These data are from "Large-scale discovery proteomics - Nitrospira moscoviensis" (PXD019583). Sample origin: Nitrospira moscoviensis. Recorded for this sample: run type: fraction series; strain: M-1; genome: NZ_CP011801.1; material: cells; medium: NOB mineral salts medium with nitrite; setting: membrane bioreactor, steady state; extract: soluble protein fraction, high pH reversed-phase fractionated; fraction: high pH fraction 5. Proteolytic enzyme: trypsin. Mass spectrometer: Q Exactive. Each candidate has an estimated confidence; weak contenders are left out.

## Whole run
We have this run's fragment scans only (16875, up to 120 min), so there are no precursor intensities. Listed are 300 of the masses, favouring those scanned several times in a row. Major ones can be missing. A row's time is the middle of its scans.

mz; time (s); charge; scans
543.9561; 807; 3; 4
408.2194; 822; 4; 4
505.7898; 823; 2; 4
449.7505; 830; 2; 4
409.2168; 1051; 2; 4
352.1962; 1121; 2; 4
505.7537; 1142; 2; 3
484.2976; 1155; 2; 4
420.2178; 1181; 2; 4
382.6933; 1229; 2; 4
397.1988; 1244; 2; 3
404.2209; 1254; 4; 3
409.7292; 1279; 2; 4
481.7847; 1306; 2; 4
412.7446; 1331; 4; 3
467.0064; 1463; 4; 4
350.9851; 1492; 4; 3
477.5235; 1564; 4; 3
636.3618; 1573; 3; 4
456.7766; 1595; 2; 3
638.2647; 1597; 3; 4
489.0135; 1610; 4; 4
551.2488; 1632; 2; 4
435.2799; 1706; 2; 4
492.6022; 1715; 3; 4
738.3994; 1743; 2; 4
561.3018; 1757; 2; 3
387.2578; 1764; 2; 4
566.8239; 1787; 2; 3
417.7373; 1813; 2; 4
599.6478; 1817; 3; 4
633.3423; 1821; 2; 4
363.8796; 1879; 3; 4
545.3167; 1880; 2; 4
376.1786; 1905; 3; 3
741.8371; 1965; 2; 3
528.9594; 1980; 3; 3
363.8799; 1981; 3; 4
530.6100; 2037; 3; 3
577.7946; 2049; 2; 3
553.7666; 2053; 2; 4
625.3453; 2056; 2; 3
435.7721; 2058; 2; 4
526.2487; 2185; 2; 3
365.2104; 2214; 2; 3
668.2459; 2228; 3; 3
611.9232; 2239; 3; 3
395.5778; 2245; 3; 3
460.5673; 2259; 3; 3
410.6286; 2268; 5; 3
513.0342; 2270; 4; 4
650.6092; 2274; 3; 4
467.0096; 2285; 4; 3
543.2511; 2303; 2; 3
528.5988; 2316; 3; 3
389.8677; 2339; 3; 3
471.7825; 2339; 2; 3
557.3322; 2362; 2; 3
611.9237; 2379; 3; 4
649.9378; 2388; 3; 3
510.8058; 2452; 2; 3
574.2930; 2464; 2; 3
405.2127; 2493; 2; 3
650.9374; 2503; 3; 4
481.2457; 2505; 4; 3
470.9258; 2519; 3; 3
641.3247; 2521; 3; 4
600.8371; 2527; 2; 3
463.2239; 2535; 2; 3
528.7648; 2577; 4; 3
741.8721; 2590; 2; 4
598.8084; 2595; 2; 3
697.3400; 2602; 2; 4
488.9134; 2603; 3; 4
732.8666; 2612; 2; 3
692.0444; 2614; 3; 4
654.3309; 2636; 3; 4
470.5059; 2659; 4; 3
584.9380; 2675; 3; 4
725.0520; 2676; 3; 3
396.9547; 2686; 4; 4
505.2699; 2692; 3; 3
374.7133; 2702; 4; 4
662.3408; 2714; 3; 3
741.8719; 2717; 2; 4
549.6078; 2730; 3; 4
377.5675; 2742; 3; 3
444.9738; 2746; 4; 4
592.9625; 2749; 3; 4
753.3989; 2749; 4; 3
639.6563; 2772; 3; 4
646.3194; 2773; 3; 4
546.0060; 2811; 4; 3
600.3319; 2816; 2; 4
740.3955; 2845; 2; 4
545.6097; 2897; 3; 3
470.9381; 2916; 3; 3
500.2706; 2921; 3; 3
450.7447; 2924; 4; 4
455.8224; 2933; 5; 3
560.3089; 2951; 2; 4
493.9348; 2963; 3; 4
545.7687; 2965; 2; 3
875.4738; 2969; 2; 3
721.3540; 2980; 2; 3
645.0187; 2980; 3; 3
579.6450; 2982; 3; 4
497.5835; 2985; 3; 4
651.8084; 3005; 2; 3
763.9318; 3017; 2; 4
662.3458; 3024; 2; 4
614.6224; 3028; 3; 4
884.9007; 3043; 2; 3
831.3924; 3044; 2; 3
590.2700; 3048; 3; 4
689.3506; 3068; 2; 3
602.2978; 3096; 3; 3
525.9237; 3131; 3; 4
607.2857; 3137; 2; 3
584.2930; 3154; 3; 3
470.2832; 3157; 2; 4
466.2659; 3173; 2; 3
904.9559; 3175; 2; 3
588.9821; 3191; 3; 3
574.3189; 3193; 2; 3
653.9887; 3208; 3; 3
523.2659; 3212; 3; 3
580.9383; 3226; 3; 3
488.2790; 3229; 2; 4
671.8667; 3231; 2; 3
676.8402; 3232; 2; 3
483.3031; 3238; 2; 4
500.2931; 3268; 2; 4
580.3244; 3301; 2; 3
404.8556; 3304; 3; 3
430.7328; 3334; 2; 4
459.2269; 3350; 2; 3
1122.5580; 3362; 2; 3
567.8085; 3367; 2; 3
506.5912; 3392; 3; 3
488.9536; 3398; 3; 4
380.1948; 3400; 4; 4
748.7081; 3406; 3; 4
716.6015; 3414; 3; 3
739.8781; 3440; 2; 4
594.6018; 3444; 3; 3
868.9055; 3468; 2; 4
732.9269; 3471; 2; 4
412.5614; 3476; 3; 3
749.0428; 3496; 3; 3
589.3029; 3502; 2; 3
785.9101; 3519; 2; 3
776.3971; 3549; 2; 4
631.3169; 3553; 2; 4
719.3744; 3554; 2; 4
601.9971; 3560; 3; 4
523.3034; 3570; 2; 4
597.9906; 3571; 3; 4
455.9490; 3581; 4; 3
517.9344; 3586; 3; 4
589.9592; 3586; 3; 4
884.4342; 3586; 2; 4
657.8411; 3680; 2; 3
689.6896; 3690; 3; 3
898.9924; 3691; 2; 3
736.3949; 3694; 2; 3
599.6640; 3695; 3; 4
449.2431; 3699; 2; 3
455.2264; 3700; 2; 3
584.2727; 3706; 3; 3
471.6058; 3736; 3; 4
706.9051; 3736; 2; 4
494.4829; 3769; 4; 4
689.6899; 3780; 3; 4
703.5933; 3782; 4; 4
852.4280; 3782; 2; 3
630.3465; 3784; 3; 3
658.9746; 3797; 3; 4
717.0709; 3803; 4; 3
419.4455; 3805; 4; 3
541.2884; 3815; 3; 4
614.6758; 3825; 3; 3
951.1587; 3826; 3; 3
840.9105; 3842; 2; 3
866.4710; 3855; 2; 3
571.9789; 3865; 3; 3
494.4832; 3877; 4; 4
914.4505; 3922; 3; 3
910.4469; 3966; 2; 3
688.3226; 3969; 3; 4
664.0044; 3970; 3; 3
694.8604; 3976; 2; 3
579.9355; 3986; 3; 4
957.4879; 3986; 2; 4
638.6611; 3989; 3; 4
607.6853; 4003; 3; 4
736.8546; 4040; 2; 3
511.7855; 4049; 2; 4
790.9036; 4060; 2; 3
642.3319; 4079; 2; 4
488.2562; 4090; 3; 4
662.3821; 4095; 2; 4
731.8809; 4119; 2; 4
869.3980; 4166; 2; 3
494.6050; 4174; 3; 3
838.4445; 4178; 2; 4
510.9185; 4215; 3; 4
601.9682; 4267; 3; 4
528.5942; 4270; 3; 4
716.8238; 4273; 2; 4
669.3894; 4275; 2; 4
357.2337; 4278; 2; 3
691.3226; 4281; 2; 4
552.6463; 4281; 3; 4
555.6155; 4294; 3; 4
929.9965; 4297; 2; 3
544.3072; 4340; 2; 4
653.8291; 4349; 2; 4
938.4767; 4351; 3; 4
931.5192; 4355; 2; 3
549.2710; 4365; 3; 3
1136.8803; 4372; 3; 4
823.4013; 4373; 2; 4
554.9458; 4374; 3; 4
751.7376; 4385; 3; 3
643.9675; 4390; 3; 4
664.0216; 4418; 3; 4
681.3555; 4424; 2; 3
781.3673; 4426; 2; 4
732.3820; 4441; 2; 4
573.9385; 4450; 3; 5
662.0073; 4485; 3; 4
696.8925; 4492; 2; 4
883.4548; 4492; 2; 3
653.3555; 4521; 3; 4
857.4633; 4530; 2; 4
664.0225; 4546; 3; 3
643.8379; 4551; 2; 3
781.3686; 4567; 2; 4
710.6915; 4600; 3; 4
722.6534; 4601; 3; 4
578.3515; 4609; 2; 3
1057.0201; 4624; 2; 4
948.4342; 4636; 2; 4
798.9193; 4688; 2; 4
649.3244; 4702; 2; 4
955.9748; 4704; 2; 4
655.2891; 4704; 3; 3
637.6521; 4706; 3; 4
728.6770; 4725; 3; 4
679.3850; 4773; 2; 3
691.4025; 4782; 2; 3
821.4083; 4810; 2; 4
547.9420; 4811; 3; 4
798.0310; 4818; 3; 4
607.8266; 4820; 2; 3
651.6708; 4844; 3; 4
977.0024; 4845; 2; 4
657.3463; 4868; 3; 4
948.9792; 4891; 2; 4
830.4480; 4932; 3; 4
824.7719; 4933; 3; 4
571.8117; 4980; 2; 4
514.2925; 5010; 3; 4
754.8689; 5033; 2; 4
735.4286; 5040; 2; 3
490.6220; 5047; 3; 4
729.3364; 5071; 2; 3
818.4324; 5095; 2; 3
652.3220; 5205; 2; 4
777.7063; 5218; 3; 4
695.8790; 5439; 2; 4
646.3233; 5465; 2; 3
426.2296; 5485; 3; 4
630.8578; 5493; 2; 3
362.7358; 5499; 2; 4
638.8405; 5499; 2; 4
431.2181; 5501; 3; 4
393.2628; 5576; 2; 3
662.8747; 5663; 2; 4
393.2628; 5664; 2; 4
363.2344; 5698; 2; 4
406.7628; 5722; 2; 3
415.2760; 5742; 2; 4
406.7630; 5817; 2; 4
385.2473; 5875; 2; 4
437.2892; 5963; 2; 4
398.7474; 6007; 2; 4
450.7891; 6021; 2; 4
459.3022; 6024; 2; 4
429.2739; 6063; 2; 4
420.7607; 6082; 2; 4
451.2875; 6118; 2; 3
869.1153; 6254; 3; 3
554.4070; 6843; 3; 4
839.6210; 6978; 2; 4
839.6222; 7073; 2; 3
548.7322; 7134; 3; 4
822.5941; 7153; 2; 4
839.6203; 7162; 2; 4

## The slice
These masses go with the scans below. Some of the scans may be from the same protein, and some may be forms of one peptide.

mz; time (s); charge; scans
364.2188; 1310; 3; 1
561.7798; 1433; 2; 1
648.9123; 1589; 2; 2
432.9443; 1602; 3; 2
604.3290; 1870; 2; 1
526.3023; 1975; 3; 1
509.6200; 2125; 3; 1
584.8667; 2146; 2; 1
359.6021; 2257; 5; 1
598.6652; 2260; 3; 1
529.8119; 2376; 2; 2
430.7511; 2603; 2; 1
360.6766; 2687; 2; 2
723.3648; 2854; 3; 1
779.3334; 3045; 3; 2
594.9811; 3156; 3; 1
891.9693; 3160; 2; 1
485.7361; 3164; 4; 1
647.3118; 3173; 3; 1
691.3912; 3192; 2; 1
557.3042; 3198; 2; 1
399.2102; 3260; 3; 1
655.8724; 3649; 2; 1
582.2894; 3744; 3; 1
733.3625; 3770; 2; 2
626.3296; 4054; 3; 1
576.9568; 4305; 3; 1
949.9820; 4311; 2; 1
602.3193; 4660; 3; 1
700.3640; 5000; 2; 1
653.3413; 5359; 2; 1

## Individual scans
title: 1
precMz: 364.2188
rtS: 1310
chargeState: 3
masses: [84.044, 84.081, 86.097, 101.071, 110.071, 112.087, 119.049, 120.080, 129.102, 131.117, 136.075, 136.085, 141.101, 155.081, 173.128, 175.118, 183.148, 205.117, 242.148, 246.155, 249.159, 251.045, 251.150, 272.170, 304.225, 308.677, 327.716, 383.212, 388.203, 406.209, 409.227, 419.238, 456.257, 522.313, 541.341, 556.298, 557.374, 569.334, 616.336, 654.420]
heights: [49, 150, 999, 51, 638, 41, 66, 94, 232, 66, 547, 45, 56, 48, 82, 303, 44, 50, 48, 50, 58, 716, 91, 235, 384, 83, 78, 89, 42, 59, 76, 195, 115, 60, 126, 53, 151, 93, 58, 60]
Proposed sequence: RLEGIIHPR, probability 0.99
Ions assigned: 84.044: immonium E-H2O, 86.097: immonium L/I, 110.071: immonium H, 112.087: immonium R-NH3, 175.118: y1, 205.117: y3++, 272.170: y2, 409.227: y3, 456.257: b4, 522.313: y4, 541.341: a5, 569.334: b5

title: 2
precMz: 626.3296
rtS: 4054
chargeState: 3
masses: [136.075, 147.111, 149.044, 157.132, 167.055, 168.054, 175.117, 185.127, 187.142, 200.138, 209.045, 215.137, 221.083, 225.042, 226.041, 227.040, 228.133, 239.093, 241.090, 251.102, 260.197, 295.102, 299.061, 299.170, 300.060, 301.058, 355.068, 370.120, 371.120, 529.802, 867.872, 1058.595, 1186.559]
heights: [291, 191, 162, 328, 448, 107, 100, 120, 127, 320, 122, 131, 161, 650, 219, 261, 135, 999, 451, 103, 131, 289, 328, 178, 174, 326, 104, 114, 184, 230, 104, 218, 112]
Proposed sequence: LANIEDYPEFRPTALK, probability 0.90
Ions assigned: 136.075: immonium Y, 147.111: y1, 157.132: a2, 185.127: b2, 260.197: y2, 299.170: b3, 529.802: y9++, 1058.595: y9

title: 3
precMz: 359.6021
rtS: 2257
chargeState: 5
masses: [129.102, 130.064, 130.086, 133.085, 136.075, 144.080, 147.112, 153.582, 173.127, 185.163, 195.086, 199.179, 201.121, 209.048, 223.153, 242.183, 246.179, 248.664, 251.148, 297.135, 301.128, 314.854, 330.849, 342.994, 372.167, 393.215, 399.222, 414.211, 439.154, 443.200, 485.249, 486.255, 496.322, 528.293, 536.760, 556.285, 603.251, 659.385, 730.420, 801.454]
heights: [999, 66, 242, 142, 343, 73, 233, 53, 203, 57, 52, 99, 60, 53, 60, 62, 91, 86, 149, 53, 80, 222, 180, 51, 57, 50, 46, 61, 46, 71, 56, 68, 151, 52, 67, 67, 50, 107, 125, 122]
Proposed sequence: LLKEN[Deamidated]GHTVAAYHLVK, probability 0.90
Ions assigned: 129.102: y1-H2O, 130.086: y1-NH3, 136.075: immonium Y, 147.112: y1, 199.179: a2, 246.179: y2, 248.664: y4++, 372.167: int AYH, 399.222: y11+++, 414.211: int YHL, 439.154: int EN[Deamidated]GH, 443.200: int AAYH, 485.249: int AYHL, 486.255: int LKEN[Deamidated], 496.322: y4, 659.385: y5, 730.420: y6, 801.454: y7

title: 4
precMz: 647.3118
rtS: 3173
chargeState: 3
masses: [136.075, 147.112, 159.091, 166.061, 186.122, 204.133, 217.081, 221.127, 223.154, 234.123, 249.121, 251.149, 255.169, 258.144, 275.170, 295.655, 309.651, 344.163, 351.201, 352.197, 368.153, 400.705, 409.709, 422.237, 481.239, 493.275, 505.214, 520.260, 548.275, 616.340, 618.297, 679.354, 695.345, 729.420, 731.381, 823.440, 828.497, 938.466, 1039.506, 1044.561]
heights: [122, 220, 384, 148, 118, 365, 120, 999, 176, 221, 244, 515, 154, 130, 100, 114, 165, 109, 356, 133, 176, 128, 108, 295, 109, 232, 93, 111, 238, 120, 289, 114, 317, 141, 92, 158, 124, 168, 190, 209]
Proposed sequence: LHTEHLSAEENWAAFGK, probability 0.99
Ions assigned: 147.112: y1, 159.091: immonium W, 186.122: y2-H2O, 204.133: y2, 223.154: a2, 251.149: b2, 309.651: b5++, 351.201: y3, 352.197: b3, 368.153: int HTE, 400.705: b7-H2O++, 409.709: b7++, 422.237: y4, 481.239: b4, 493.275: y5, 505.214: int HTEH, 618.297: b5, 679.354: y6, 731.381: b6

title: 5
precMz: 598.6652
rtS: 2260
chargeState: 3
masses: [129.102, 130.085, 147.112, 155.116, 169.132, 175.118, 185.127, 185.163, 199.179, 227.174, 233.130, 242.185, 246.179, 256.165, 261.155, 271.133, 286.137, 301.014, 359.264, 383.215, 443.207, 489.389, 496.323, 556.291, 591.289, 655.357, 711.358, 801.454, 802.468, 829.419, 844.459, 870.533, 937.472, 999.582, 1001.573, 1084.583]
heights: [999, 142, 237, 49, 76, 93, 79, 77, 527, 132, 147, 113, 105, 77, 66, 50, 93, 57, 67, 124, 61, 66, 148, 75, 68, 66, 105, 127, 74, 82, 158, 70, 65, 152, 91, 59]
Same neutral mass as scan 3, in a different charge state and at about the same time. Shared peaks include scan 3's y1, y2, y4 and y7.
Proposed sequence: LLKEN[Deamidated]GHTVAAYHLVK, probability 0.90
Ions assigned: 129.102: y1-H2O, 130.085: y1-NH3, 147.112: y1, 169.132: b3-H2O++, 199.179: a2, 227.174: b2, 246.179: y2, 359.264: y3, 496.323: y4, 711.358: y13-H2O++, 801.454: y7, 1001.573: y9

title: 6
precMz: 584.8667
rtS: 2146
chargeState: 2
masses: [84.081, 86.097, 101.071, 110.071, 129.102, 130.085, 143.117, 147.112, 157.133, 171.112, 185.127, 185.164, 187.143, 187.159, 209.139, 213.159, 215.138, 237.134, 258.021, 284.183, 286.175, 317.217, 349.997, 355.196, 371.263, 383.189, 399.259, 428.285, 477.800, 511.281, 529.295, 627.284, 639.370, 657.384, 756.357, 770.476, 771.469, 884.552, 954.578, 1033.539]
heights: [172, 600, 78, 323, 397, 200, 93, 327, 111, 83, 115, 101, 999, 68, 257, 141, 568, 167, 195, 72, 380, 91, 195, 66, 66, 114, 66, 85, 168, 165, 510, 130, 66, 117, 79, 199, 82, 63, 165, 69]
Proposed sequence: TLAIIKPDAVK, probability 0.99
Ions assigned: 84.081: immonium K-NH3, 86.097: immonium L/I, 129.102: y1-H2O, 130.085: y1-NH3, 143.117: int AV-CO, 147.112: y1, 157.133: int LA-CO, 171.112: int AV, 185.127: int LA, 187.143: a2, 215.138: b2, 286.175: b3, 317.217: y3, 371.263: a4, 383.189: int PDAV, 399.259: b4, 477.800: y9++, 511.281: y5-H2O, 529.295: y5, 657.384: y6, 770.476: y7

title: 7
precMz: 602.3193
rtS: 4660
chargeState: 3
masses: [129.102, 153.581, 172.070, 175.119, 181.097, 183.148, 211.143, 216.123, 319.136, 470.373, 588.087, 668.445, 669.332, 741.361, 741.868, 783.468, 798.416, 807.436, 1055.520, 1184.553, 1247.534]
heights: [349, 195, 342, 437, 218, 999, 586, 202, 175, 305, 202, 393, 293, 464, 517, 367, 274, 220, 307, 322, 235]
Proposed sequence: LPLPTVEEEKEAFFR, probability 0.90
Ions assigned: 175.119: y1, 183.148: a2, 211.143: b2, 669.332: y5, 741.361: y12++, 741.868: y12++ M+1, 1055.520: y8, 1184.553: y9

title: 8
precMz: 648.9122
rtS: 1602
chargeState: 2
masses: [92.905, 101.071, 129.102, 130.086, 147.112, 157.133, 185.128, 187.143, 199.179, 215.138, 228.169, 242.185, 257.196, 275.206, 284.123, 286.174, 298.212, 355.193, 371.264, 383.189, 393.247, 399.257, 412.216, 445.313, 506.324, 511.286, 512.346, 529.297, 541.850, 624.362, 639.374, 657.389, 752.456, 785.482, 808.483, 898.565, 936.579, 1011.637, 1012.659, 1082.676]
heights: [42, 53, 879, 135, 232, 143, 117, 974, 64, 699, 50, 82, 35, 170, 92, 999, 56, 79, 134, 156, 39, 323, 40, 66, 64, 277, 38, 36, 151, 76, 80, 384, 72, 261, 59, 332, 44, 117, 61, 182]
Relative to scan 6, the neutral mass is about 128.09 Da heavier. Recurring here: that scan's b2, b3, b4 and y1. Moved by the same mass, divided by the ion's charge: scan 6's y3 to 445.313 (y4 here), y5 to 657.389 (y6 here), y6 to 785.482 (y7 here), y7 to 898.565 (y8 here), y9++ to 541.850 (y10++ here).
Proposed sequence: TLAIIKPDAVKK, probability 0.99
Ions assigned: 129.102: y1-H2O, 130.086: y1-NH3, 147.112: y1, 157.133: int LA-CO, 185.128: int LA, 187.143: a2, 215.138: b2, 228.169: int VK, 242.185: int IK, 257.196: y2-H2O, 275.206: y2, 284.123: int PDA, 286.174: b3, 298.212: int LAI, 371.264: a4, 383.189: int PDAV, 393.247: y7++, 399.257: b4, 412.216: int KPDA, 445.313: y4, 506.324: y9++, 511.286: int PDAVK, 512.346: b5, 541.850: y10++, 639.374: y6-H2O, 657.389: y6, 785.482: y7, 898.565: y8, 1082.676: y10

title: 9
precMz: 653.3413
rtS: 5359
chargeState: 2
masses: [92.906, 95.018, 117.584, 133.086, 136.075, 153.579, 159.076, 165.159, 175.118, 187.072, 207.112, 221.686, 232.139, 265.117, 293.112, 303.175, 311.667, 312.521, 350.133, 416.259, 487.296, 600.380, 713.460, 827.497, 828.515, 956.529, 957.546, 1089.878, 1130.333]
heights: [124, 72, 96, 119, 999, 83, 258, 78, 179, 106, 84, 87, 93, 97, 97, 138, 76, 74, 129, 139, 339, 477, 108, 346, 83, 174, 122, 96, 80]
Proposed sequence: DAYENLLALAGR, probability 0.99
Ions assigned: 136.075: immonium Y, 159.076: a2, 175.118: y1, 187.072: b2, 232.139: y2, 265.117: int YE-CO, 293.112: int YE, 303.175: y3, 350.133: b3, 416.259: y4, 487.296: y5, 600.380: y6, 713.460: y7, 827.497: y8

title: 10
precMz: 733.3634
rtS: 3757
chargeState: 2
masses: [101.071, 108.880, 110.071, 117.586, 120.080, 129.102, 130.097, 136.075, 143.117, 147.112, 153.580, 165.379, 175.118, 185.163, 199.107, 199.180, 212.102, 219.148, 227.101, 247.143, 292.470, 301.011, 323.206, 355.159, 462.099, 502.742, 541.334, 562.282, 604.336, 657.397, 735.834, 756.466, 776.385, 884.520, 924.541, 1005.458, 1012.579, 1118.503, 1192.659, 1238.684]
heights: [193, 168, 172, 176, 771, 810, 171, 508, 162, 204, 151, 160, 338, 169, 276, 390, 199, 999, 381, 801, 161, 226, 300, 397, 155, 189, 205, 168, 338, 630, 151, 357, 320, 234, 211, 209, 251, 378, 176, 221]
Proposed sequence: unassigned

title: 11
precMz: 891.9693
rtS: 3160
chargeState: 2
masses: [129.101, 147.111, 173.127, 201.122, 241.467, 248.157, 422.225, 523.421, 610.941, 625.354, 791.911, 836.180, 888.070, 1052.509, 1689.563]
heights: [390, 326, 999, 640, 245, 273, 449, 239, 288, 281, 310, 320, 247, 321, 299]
Proposed sequence: TVFGEQAYRIPVSSTK, probability 0.90
Ions assigned: 129.101: y1-H2O, 147.111: y1, 173.127: a2, 201.122: b2, 248.157: y2, 422.225: y4, 625.354: y11++, 791.911: y14++, 1052.509: b9

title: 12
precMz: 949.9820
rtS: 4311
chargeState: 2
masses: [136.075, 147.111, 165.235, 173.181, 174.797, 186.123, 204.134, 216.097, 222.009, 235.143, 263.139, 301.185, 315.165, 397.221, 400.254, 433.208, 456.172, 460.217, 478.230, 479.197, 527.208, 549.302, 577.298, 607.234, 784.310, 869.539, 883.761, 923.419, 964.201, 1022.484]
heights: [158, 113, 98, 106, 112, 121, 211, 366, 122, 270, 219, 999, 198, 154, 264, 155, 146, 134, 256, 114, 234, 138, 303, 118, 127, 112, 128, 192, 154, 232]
Proposed sequence: VYTNVPQDDAPWIVPGK, probability 0.90
Ions assigned: 136.075: immonium Y, 147.111: y1, 186.123: y2-H2O, 204.134: y2, 216.097: int TN, 235.143: a2, 263.139: b2, 301.185: y3, 315.165: int TNV, 397.221: int PWI, 400.254: y4, 456.172: int PQDD, 460.217: b4-H2O, 478.230: b4, 527.208: int PQDDA, 549.302: a5, 577.298: b5

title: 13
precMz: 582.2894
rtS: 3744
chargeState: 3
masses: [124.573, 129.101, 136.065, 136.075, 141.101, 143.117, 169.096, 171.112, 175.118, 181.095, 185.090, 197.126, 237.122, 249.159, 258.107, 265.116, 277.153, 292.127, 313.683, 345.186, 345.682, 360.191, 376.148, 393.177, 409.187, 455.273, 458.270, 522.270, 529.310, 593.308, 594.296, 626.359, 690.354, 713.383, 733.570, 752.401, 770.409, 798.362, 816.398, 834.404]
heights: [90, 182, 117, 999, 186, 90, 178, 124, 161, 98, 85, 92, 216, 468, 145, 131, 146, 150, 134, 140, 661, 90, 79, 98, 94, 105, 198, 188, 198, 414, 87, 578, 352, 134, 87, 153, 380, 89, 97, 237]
Proposed sequence: YLTYQEIGSPAIM[Oxidation]SR, probability 0.99
Ions assigned: 136.075: immonium Y, 141.101: int PA-CO, 143.117: int IG-CO, 169.096: int PA, 171.112: int IG, 175.118: y1, 185.090: int SP, 237.122: int TY-CO, 249.159: a2, 258.107: int QE, 265.116: int TY, 277.153: b2, 292.127: int YQ, 313.683: y6-CH4SO++, 345.186: y3-CH4SO, 345.682: y6++, 360.191: b3-H2O, 393.177: int TYQ, 409.187: y3, 458.270: y4-CH4SO, 522.270: y4, 529.310: y5-CH4SO, 593.308: y5, 594.296: y11-NH3++, 626.359: y6-CH4SO, 690.354: y6, 770.409: y8-CH4SO, 798.362: b6, 816.398: y8-H2O, 834.404: y8

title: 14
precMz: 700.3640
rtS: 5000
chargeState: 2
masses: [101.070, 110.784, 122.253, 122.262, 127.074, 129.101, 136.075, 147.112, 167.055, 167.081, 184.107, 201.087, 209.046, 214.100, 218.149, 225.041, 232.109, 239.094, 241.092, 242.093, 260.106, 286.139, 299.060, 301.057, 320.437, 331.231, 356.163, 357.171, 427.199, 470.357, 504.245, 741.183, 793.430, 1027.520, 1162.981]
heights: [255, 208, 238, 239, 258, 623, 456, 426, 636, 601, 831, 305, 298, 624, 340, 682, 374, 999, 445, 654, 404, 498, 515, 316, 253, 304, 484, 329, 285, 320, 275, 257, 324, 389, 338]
Proposed sequence: QMIAYYVAELAK, probability 0.90
Ions assigned: 101.070: a1, 129.101: y1-H2O, 136.075: immonium Y, 147.112: y1, 218.149: y2, 232.109: a2, 242.093: b2-H2O, 260.106: b2, 331.231: y3, 356.163: b3-NH3, 427.199: b4-NH3, 793.430: y7, 1027.520: y9

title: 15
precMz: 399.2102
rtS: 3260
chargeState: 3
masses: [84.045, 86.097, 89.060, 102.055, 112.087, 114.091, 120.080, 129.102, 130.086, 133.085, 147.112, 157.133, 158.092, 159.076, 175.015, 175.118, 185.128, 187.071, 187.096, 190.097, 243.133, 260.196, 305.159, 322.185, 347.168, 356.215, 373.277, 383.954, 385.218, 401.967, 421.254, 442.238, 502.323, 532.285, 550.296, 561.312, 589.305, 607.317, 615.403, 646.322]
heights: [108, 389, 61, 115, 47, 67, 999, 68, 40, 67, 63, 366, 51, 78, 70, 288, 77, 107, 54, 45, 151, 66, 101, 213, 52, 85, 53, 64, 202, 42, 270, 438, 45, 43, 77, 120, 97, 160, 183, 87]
Proposed sequence: RLDGFGEVFR, probability 0.99
Ions assigned: 84.045: immonium E-H2O, 86.097: immonium L/I, 102.055: immonium E, 112.087: immonium R-NH3, 120.080: immonium F, 158.092: y1-NH3, 159.076: int GE-CO, 175.118: y1, 187.071: int GE, 305.159: y2-NH3, 322.185: y2, 385.218: b3, 421.254: y3, 442.238: b4, 532.285: y4-H2O, 550.296: y4, 561.312: a5, 589.305: b5, 607.317: y5, 646.322: b6

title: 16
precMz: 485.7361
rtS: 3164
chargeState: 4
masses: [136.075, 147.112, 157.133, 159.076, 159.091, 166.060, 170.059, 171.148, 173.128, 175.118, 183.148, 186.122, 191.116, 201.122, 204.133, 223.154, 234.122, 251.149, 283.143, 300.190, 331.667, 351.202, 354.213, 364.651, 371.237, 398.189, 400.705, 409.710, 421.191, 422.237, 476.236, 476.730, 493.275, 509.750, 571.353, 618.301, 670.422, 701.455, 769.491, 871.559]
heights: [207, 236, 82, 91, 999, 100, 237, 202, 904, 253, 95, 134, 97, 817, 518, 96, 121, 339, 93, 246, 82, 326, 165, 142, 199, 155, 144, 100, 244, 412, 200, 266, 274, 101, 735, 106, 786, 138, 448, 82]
The same neutral mass as scan 4, at another charge and at about the same time. Shared peaks include scan 4's b2, b5, b7++, y1, y2, y3, y4 and y5.
Proposed sequence: LHTEHLSAEENWAAFGK, probability 0.99
Ions assigned: 147.112: y1, 159.091: immonium W, 186.122: y2-H2O, 204.133: y2, 223.154: a2, 251.149: b2, 331.667: y6-NH3++, 351.202: y3, 400.705: b7-H2O++, 409.710: b7++, 422.237: y4, 493.275: y5, 509.750: b9++, 618.301: b5
Looks chimeric with: SLVVSIPVR (2+, m/z 485.31): 175.118: y1, 201.122: b2, 300.190: b3, 371.237: y3, 571.353: y5, 670.422: y6, 769.491: y7

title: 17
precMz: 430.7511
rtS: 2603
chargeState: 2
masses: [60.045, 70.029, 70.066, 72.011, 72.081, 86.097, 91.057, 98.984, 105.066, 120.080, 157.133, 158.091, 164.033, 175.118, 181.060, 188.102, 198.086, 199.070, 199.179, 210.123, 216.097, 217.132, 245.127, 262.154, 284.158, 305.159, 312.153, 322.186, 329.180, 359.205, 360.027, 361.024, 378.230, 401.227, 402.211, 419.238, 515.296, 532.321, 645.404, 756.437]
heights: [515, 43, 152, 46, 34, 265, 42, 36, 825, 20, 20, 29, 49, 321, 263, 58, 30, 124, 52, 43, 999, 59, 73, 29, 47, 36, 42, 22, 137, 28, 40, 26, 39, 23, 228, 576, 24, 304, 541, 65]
Proposed sequence: SQIIPFR, probability 0.99
Ions assigned: 60.045: a1, 70.066: immonium P, 86.097: immonium L/I, 120.080: immonium F, 158.091: y1-NH3, 175.118: y1, 188.102: a2, 198.086: b2-H2O, 199.070: b2-NH3, 216.097: b2, 217.132: int PF-CO, 245.127: int PF, 305.159: y2-NH3, 312.153: b3-NH3, 322.186: y2, 329.180: b3, 401.227: y3-H2O, 402.211: y3-NH3, 419.238: y3, 515.296: y4-NH3, 532.321: y4, 645.404: y5, 756.437: y6-NH3

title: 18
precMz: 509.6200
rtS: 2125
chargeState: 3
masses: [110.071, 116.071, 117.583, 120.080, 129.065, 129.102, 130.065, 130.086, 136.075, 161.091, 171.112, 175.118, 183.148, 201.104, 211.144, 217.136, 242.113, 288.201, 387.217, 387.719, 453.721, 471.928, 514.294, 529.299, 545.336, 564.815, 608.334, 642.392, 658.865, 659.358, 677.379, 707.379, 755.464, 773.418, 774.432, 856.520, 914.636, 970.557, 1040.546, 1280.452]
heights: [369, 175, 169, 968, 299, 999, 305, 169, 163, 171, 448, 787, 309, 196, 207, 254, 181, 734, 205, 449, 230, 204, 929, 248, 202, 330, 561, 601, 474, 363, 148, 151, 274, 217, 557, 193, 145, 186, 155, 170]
Proposed sequence: LPTSASNTIKPEIR, probability 0.99
Ions assigned: 175.118: y1, 183.148: a2, 211.144: b2, 288.201: y2, 471.928: y13+++, 514.294: y4, 529.299: y9++, 564.815: y10++, 608.334: y11++, 642.392: y5, 658.865: y12++, 707.379: y13++, 755.464: y6, 856.520: y7, 970.557: y8, 1040.546: y9-NH3

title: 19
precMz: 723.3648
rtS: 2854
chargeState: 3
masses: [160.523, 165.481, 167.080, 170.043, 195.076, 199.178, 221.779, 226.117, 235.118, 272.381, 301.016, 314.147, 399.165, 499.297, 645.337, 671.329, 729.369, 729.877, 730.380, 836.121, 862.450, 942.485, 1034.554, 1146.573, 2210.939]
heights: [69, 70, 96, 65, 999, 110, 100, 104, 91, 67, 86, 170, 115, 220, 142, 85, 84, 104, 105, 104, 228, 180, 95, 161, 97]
Proposed sequence: SPGPFPQPAPSATAPHEPGVAR, probability 0.60
Ions assigned: 167.080: b2-H2O, 499.297: y5, 645.337: y13++, 729.369: y15++, 729.877: y15++ M+1, 730.380: y15++ M+2, 862.450: y8, 1034.554: y10

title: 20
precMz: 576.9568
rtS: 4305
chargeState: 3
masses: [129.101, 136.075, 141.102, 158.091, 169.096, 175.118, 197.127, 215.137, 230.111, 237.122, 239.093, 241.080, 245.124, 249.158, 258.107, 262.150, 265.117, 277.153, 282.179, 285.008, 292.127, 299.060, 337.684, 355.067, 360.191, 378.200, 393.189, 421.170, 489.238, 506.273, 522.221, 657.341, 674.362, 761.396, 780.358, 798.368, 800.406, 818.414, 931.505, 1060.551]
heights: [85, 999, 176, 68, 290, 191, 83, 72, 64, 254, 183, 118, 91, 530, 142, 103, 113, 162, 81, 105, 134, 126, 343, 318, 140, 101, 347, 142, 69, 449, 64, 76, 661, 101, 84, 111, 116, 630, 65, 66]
Against scan 13, this peptide measures about 16.00 Da lighter. Recurring here: scan 13's b2, b6 and y1. Moved by the same mass, divided by the ion's charge: that scan's y3 to 393.189, y4 to 506.273, y6 to 674.362, y6++ to 337.684, y8 to 818.414.
Proposed sequence: YLTYQEIGSPAIMSR, probability 0.99
Ions assigned: 136.075: immonium Y, 141.102: int PA-CO, 158.091: y1-NH3, 169.096: int PA, 175.118: y1, 197.127: int LT-H2O, 215.137: int LT, 230.111: int QE-CO, 237.122: int TY-CO, 245.124: y2-NH3, 249.158: a2, 258.107: int QE, 262.150: y2, 265.117: int TY, 277.153: b2, 282.179: int PAI, 292.127: int YQ, 337.684: y6++, 360.191: b3-H2O, 378.200: b3, 393.189: y3, 421.170: int YQE, 506.273: y4, 657.341: y6-NH3, 674.362: y6, 761.396: y7, 780.358: b6-H2O, 798.368: b6, 800.406: y8-H2O, 818.414: y8, 931.505: y9, 1060.551: y10

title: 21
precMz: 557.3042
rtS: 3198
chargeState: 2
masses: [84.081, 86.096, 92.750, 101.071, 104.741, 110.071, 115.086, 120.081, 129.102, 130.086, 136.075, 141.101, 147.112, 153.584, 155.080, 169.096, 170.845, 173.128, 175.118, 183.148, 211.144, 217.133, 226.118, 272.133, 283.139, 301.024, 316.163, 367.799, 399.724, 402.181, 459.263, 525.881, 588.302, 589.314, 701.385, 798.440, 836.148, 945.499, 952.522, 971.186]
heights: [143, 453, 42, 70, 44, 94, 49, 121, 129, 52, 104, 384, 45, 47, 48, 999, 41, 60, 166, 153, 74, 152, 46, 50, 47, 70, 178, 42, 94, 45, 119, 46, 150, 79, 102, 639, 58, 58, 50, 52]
Proposed sequence: LMALPAGNQAK, probability 0.65; else LMAPLAGNQAK, probability 0.20
These differ by one swap of neighbours.
Ions assigned, taking the likeliest candidate: 84.081: immonium K-NH3, 86.096: immonium L/I, 101.071: immonium Q, 129.102: y1-H2O, 130.086: y1-NH3, 147.112: y1, 217.133: a2, 226.118: int PAG, 316.163: b3, 399.724: y8++, 588.302: y6, 798.440: y8

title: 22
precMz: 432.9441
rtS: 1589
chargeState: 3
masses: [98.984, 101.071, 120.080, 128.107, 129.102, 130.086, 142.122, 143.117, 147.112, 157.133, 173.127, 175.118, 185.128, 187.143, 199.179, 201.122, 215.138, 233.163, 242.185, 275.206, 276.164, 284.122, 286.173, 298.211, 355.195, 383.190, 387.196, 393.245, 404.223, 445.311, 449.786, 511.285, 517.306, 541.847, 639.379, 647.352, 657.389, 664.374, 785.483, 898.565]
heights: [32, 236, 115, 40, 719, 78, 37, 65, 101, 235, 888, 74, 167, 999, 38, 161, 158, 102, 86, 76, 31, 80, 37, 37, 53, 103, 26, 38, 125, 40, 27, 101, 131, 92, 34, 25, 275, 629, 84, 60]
The same neutral mass as scan 8, in a different charge state and at about the same time. Shared peaks include scan 8's y1, y2, y4, y6, y7, y7++, y8 and y10++.
Proposed sequence: TLAIIKPDAVKK, probability 0.99
Ions assigned: 129.102: y1-H2O, 130.086: y1-NH3, 147.112: y1, 187.143: a2, 215.138: b2, 275.206: y2, 284.122: int PDA, 286.173: b3, 298.211: int LAI, 383.190: int PDAV, 393.245: y7++, 445.311: y4, 449.786: y8++, 511.285: int PDAVK, 541.847: y10++, 639.379: y6-H2O, 657.389: y6, 785.483: y7, 898.565: y8

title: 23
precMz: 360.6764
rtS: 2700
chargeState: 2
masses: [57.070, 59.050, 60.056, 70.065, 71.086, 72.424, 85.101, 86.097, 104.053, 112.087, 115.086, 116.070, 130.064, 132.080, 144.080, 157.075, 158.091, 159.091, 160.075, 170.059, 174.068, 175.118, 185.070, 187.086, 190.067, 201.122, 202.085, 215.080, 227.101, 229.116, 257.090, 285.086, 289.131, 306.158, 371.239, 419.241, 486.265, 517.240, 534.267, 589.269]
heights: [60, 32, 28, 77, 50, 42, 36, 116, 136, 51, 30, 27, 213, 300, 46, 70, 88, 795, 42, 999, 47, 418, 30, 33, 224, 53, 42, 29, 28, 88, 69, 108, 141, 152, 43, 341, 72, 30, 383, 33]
Proposed sequence: none found

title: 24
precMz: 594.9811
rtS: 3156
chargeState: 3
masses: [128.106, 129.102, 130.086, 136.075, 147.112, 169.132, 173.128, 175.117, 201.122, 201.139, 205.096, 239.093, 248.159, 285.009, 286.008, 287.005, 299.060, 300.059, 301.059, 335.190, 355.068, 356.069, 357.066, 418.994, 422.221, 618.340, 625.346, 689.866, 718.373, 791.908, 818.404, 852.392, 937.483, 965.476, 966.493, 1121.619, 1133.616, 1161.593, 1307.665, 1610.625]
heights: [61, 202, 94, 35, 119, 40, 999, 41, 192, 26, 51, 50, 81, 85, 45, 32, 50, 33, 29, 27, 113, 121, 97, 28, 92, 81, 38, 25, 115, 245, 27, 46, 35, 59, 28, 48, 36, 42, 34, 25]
The same neutral mass as scan 11, in a different charge state and at about the same time. Shared peaks include scan 11's b2, y1, y2, y4, y11++ and y14++.
Proposed sequence: TVFGEQAYRIPVSSTK, probability 0.99
Ions assigned: 129.102: y1-H2O, 130.086: y1-NH3, 136.075: immonium Y, 147.112: y1, 173.128: a2, 201.122: b2, 205.096: int FG, 248.159: y2, 335.190: y3, 422.221: y4, 618.340: y6, 625.346: y11++, 689.866: y12++, 718.373: y13++, 791.908: y14++, 1121.619: y10

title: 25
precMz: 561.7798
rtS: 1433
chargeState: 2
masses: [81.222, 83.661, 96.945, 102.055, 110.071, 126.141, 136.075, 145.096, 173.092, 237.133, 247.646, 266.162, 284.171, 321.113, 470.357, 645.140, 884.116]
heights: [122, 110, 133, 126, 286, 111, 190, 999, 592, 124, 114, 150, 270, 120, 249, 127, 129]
Proposed sequence: TAEGFYAVHK, probability 0.60
Ions assigned: 102.055: immonium E, 110.071: immonium H, 136.075: immonium Y, 145.096: a2, 173.092: b2, 237.133: int VH, 266.162: y2-H2O, 284.171: y2

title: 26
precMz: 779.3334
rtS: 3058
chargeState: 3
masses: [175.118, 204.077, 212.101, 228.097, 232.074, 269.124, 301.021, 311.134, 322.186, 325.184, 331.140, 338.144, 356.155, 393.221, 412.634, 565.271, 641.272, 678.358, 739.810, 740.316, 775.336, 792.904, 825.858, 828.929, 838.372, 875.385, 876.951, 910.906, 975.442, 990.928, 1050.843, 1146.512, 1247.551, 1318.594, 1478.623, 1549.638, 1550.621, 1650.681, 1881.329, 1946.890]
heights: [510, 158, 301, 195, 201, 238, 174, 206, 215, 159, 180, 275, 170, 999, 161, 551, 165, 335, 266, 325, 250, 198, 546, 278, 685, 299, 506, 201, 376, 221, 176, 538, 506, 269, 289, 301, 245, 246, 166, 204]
Proposed sequence: GPNSC[Carbamidomethyl]AVTAC[Carbamidomethyl]ATGNHC[Carbamidomethyl]IGDAFR, probability 0.99
Ions assigned: 175.118: y1, 204.077: int C[Carbamidomethyl]A-CO, 212.101: int PN, 232.074: int C[Carbamidomethyl]A, 269.124: b3, 322.186: y2, 331.140: int C[Carbamidomethyl]AV, 338.144: b4-H2O, 356.155: b4, 393.221: y3, 565.271: y5, 678.358: y6, 739.810: y13++, 740.316: y13++ M+1, 775.336: y14++, 825.858: y15++, 838.372: y7, 875.385: y16++, 910.906: y17++, 975.442: y8, 990.928: y18++, 1146.512: y10, 1247.551: y11, 1318.594: y12, 1478.623: y13, 1549.638: y14, 1650.681: y15

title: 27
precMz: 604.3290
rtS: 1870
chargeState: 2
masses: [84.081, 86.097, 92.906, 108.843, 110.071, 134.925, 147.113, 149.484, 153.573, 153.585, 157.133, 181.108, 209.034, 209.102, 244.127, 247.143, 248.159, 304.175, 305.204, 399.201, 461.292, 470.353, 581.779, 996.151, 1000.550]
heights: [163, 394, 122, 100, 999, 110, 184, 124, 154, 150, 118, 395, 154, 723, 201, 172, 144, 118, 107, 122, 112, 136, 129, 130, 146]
Proposed sequence: HALGAIVFHDK, probability 0.90
Ions assigned: 84.081: immonium K-NH3, 86.097: immonium L/I, 110.071: immonium H, 147.113: y1, 181.108: a2, 209.102: b2, 244.127: y2-H2O, 247.143: int VF, 304.175: b3-H2O, 399.201: y3

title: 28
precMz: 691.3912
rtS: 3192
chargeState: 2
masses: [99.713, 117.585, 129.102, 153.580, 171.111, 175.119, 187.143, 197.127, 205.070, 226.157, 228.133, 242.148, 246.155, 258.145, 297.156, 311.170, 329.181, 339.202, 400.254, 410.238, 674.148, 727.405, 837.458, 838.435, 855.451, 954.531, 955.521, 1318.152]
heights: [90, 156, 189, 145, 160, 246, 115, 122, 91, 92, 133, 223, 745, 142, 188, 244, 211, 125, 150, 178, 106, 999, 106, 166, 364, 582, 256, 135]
Proposed sequence: LGASVVQPVLGDAR, probability 0.99
Ions assigned: 171.111: b2, 175.119: y1, 197.127: int PV, 228.133: int VQ, 242.148: b3, 246.155: y2, 258.145: int ASV, 311.170: b4-H2O, 329.181: b4, 410.238: b5-H2O, 727.405: y7, 837.458: y8-H2O, 838.435: y8-NH3, 855.451: y8, 954.531: y9

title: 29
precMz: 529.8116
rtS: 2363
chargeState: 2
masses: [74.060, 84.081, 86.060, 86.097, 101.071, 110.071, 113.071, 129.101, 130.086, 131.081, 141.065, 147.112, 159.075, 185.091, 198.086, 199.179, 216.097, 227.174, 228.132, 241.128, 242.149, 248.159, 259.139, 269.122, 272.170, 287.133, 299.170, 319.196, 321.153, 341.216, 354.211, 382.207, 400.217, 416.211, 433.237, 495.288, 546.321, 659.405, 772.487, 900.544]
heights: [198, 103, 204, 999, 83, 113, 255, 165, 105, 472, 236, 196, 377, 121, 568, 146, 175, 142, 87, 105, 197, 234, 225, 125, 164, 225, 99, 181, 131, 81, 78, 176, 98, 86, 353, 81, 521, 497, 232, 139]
Proposed sequence: GTGALLLNATK, probability 0.99
Ions assigned: 74.060: immonium T, 84.081: immonium K-NH3, 86.097: immonium L/I, 129.101: y1-H2O, 130.086: y1-NH3, 131.081: a2, 141.065: b2-H2O, 147.112: y1, 159.075: b2, 198.086: b3-H2O, 199.179: int LL-CO, 216.097: b3, 227.174: int LL, 228.132: int LN, 242.149: int GAL, 248.159: y2, 259.139: a4, 269.122: b4-H2O, 287.133: b4, 299.170: int LNA, 319.196: y3, 341.216: int LLN, 382.207: b5-H2O, 400.217: b5, 416.211: y4-NH3, 433.237: y4, 495.288: b6-H2O, 546.321: y5, 659.405: y6, 772.487: y7, 900.544: y9

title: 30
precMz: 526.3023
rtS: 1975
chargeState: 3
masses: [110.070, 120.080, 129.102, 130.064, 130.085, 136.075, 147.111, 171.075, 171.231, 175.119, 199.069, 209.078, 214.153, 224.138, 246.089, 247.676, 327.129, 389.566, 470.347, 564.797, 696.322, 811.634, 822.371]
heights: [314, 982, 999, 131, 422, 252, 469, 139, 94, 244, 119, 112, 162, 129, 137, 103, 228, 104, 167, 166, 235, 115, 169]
Proposed sequence: none found

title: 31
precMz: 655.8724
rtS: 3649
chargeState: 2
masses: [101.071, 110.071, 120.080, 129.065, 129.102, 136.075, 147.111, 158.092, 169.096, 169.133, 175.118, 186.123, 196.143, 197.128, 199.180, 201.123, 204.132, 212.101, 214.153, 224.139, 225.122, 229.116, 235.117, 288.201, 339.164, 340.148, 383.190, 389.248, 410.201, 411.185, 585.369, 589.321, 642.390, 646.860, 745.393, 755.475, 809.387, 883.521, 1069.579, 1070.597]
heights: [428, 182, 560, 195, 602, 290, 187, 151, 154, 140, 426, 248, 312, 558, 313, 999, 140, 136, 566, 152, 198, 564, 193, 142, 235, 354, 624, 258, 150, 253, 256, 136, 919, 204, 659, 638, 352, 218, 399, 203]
Proposed sequence: QLDAQLGPVTLR, probability 0.99
Ions assigned: 101.071: a1, 158.092: y1-NH3, 169.133: int PV-CO, 175.118: y1, 197.128: int PV, 201.123: int VT, 214.153: a2, 224.139: b2-H2O, 225.122: b2-NH3, 229.116: int LD, 288.201: y2, 339.164: b3-H2O, 340.148: b3-NH3, 389.248: y3, 410.201: b4-H2O, 411.185: b4-NH3, 585.369: y5, 642.390: y6, 646.860: precursor-H2O++, 755.475: y7, 883.521: y8, 1069.579: y10

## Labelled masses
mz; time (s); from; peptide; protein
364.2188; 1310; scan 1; RLEGIIHPR; coaE
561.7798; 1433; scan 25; TAEGFYAVHK (uncertain); ndk, if the peptide is right
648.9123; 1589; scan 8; TLAIIKPDAVKK; ndk
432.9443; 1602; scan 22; TLAIIKPDAVKK; ndk
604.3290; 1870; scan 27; HALGAIVFHDK; coaE
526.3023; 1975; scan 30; unassigned; -
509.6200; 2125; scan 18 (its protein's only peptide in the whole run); LPTSASNTIKPEIR; exbD (rests on one peptide)
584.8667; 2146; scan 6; TLAIIKPDAVK; ndk
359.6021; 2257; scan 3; LLKEN[Deamidated]GHTVAAYHLVK; moaB
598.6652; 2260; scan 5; LLKEN[Deamidated]GHTVAAYHLVK; moaB
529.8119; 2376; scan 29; GTGALLLNATK; DUF1015 domain-containing protein (A0A0K2GH05)
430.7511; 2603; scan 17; SQIIPFR; DUF1015 domain-containing protein (A0A0K2GH05)
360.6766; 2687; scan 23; unassigned; -
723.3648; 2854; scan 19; SPGPFPQPAPSATAPHEPGVAR (uncertain); Putative Membrane-fusion protein of multidrug efflux transporter (A0A0K2GAD8), if the peptide is right
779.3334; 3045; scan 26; GPNSC[Carbamidomethyl]AVTAC[Carbamidomethyl]ATGNHC[Carbamidomethyl]IGDAFR; fabF
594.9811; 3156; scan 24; TVFGEQAYRIPVSSTK; fabF
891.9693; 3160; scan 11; TVFGEQAYRIPVSSTK; fabF
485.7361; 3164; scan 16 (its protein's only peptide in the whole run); LHTEHLSAEENWAAFGK; PTS (rests on one peptide)
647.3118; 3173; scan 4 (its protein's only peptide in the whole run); LHTEHLSAEENWAAFGK; PTS (rests on one peptide)
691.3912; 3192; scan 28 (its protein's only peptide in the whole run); LGASVVQPVLGDAR; rsmB (rests on one peptide)
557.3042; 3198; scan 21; LMALPAGNQAK (uncertain); Photosynthesis system II assembly factor Ycf48/Hcf136-like domain-containing protein (A0A0K2GA26), if the peptide is right
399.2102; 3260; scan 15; RLDGFGEVFR; moaB
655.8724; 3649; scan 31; QLDAQLGPVTLR; STAS/SEC14 domain-containing protein (A0A0K2GCJ1)
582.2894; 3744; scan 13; YLTYQEIGSPAIM[Oxidation]SR; moaB
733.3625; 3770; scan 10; unassigned; -
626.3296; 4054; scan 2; LANIEDYPEFRPTALK; Photosynthesis system II assembly factor Ycf48/Hcf136-like domain-containing protein (A0A0K2GA26)
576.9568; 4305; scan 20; YLTYQEIGSPAIMSR; moaB
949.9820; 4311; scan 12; VYTNVPQDDAPWIVPGK; Putative Membrane-fusion protein of multidrug efflux transporter (A0A0K2GAD8)
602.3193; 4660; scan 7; LPLPTVEEEKEAFFR; Photosynthesis system II assembly factor Ycf48/Hcf136-like domain-containing protein (A0A0K2GA26)
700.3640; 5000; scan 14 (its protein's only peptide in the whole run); QMIAYYVAELAK; Uncharacterized protein (A0A0K2GFD5) (rests on one peptide)
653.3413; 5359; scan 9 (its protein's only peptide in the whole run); DAYENLLALAGR; Uncharacterized protein (A0A0K2GD21) (rests on one peptide)

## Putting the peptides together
- Scans 1 and 27: 2 peptides of Dephospho-CoA kinase (coaE, A0A0K2G924). These scans cover residues 67-77 and 82-90 of its 199 residues.
- Scans 2 and 7: 2 peptides of Photosynthesis system II assembly factor Ycf48/Hcf136-like domain-containing protein (NITMOv2_1373, A0A0K2GA26). These scans cover residues 466-496 of its 1035 residues. Scan 21 may belong here too.
- Scans 3, 5, 13, 15 and 20: 3 peptides of Molybdenum cofactor biosynthesis protein B (moaB, A0A0K2GB33). These scans cover residues 42-57 and 104-128 of its 170 residues.
- Scans 6, 8 and 22: 2 peptides of Nucleoside diphosphate kinase (ndk, A0A0K2GCA5). These scans cover residues 5-16 of its 139 residues. Scan 25 may belong here too.
- Scans 11, 24 and 26: 2 peptides of 3-oxoacyl-[acyl-carrier-protein] synthase 2 (fabF, A0A0K2G906). These scans cover residues 158-179 and 323-338 of its 416 residues.
- Scans 17 and 29: 2 peptides of DUF1015 domain-containing protein (NITMOv2_3738, A0A0K2GH05). These scans cover residues 2-8 and 394-404 of its 440 residues.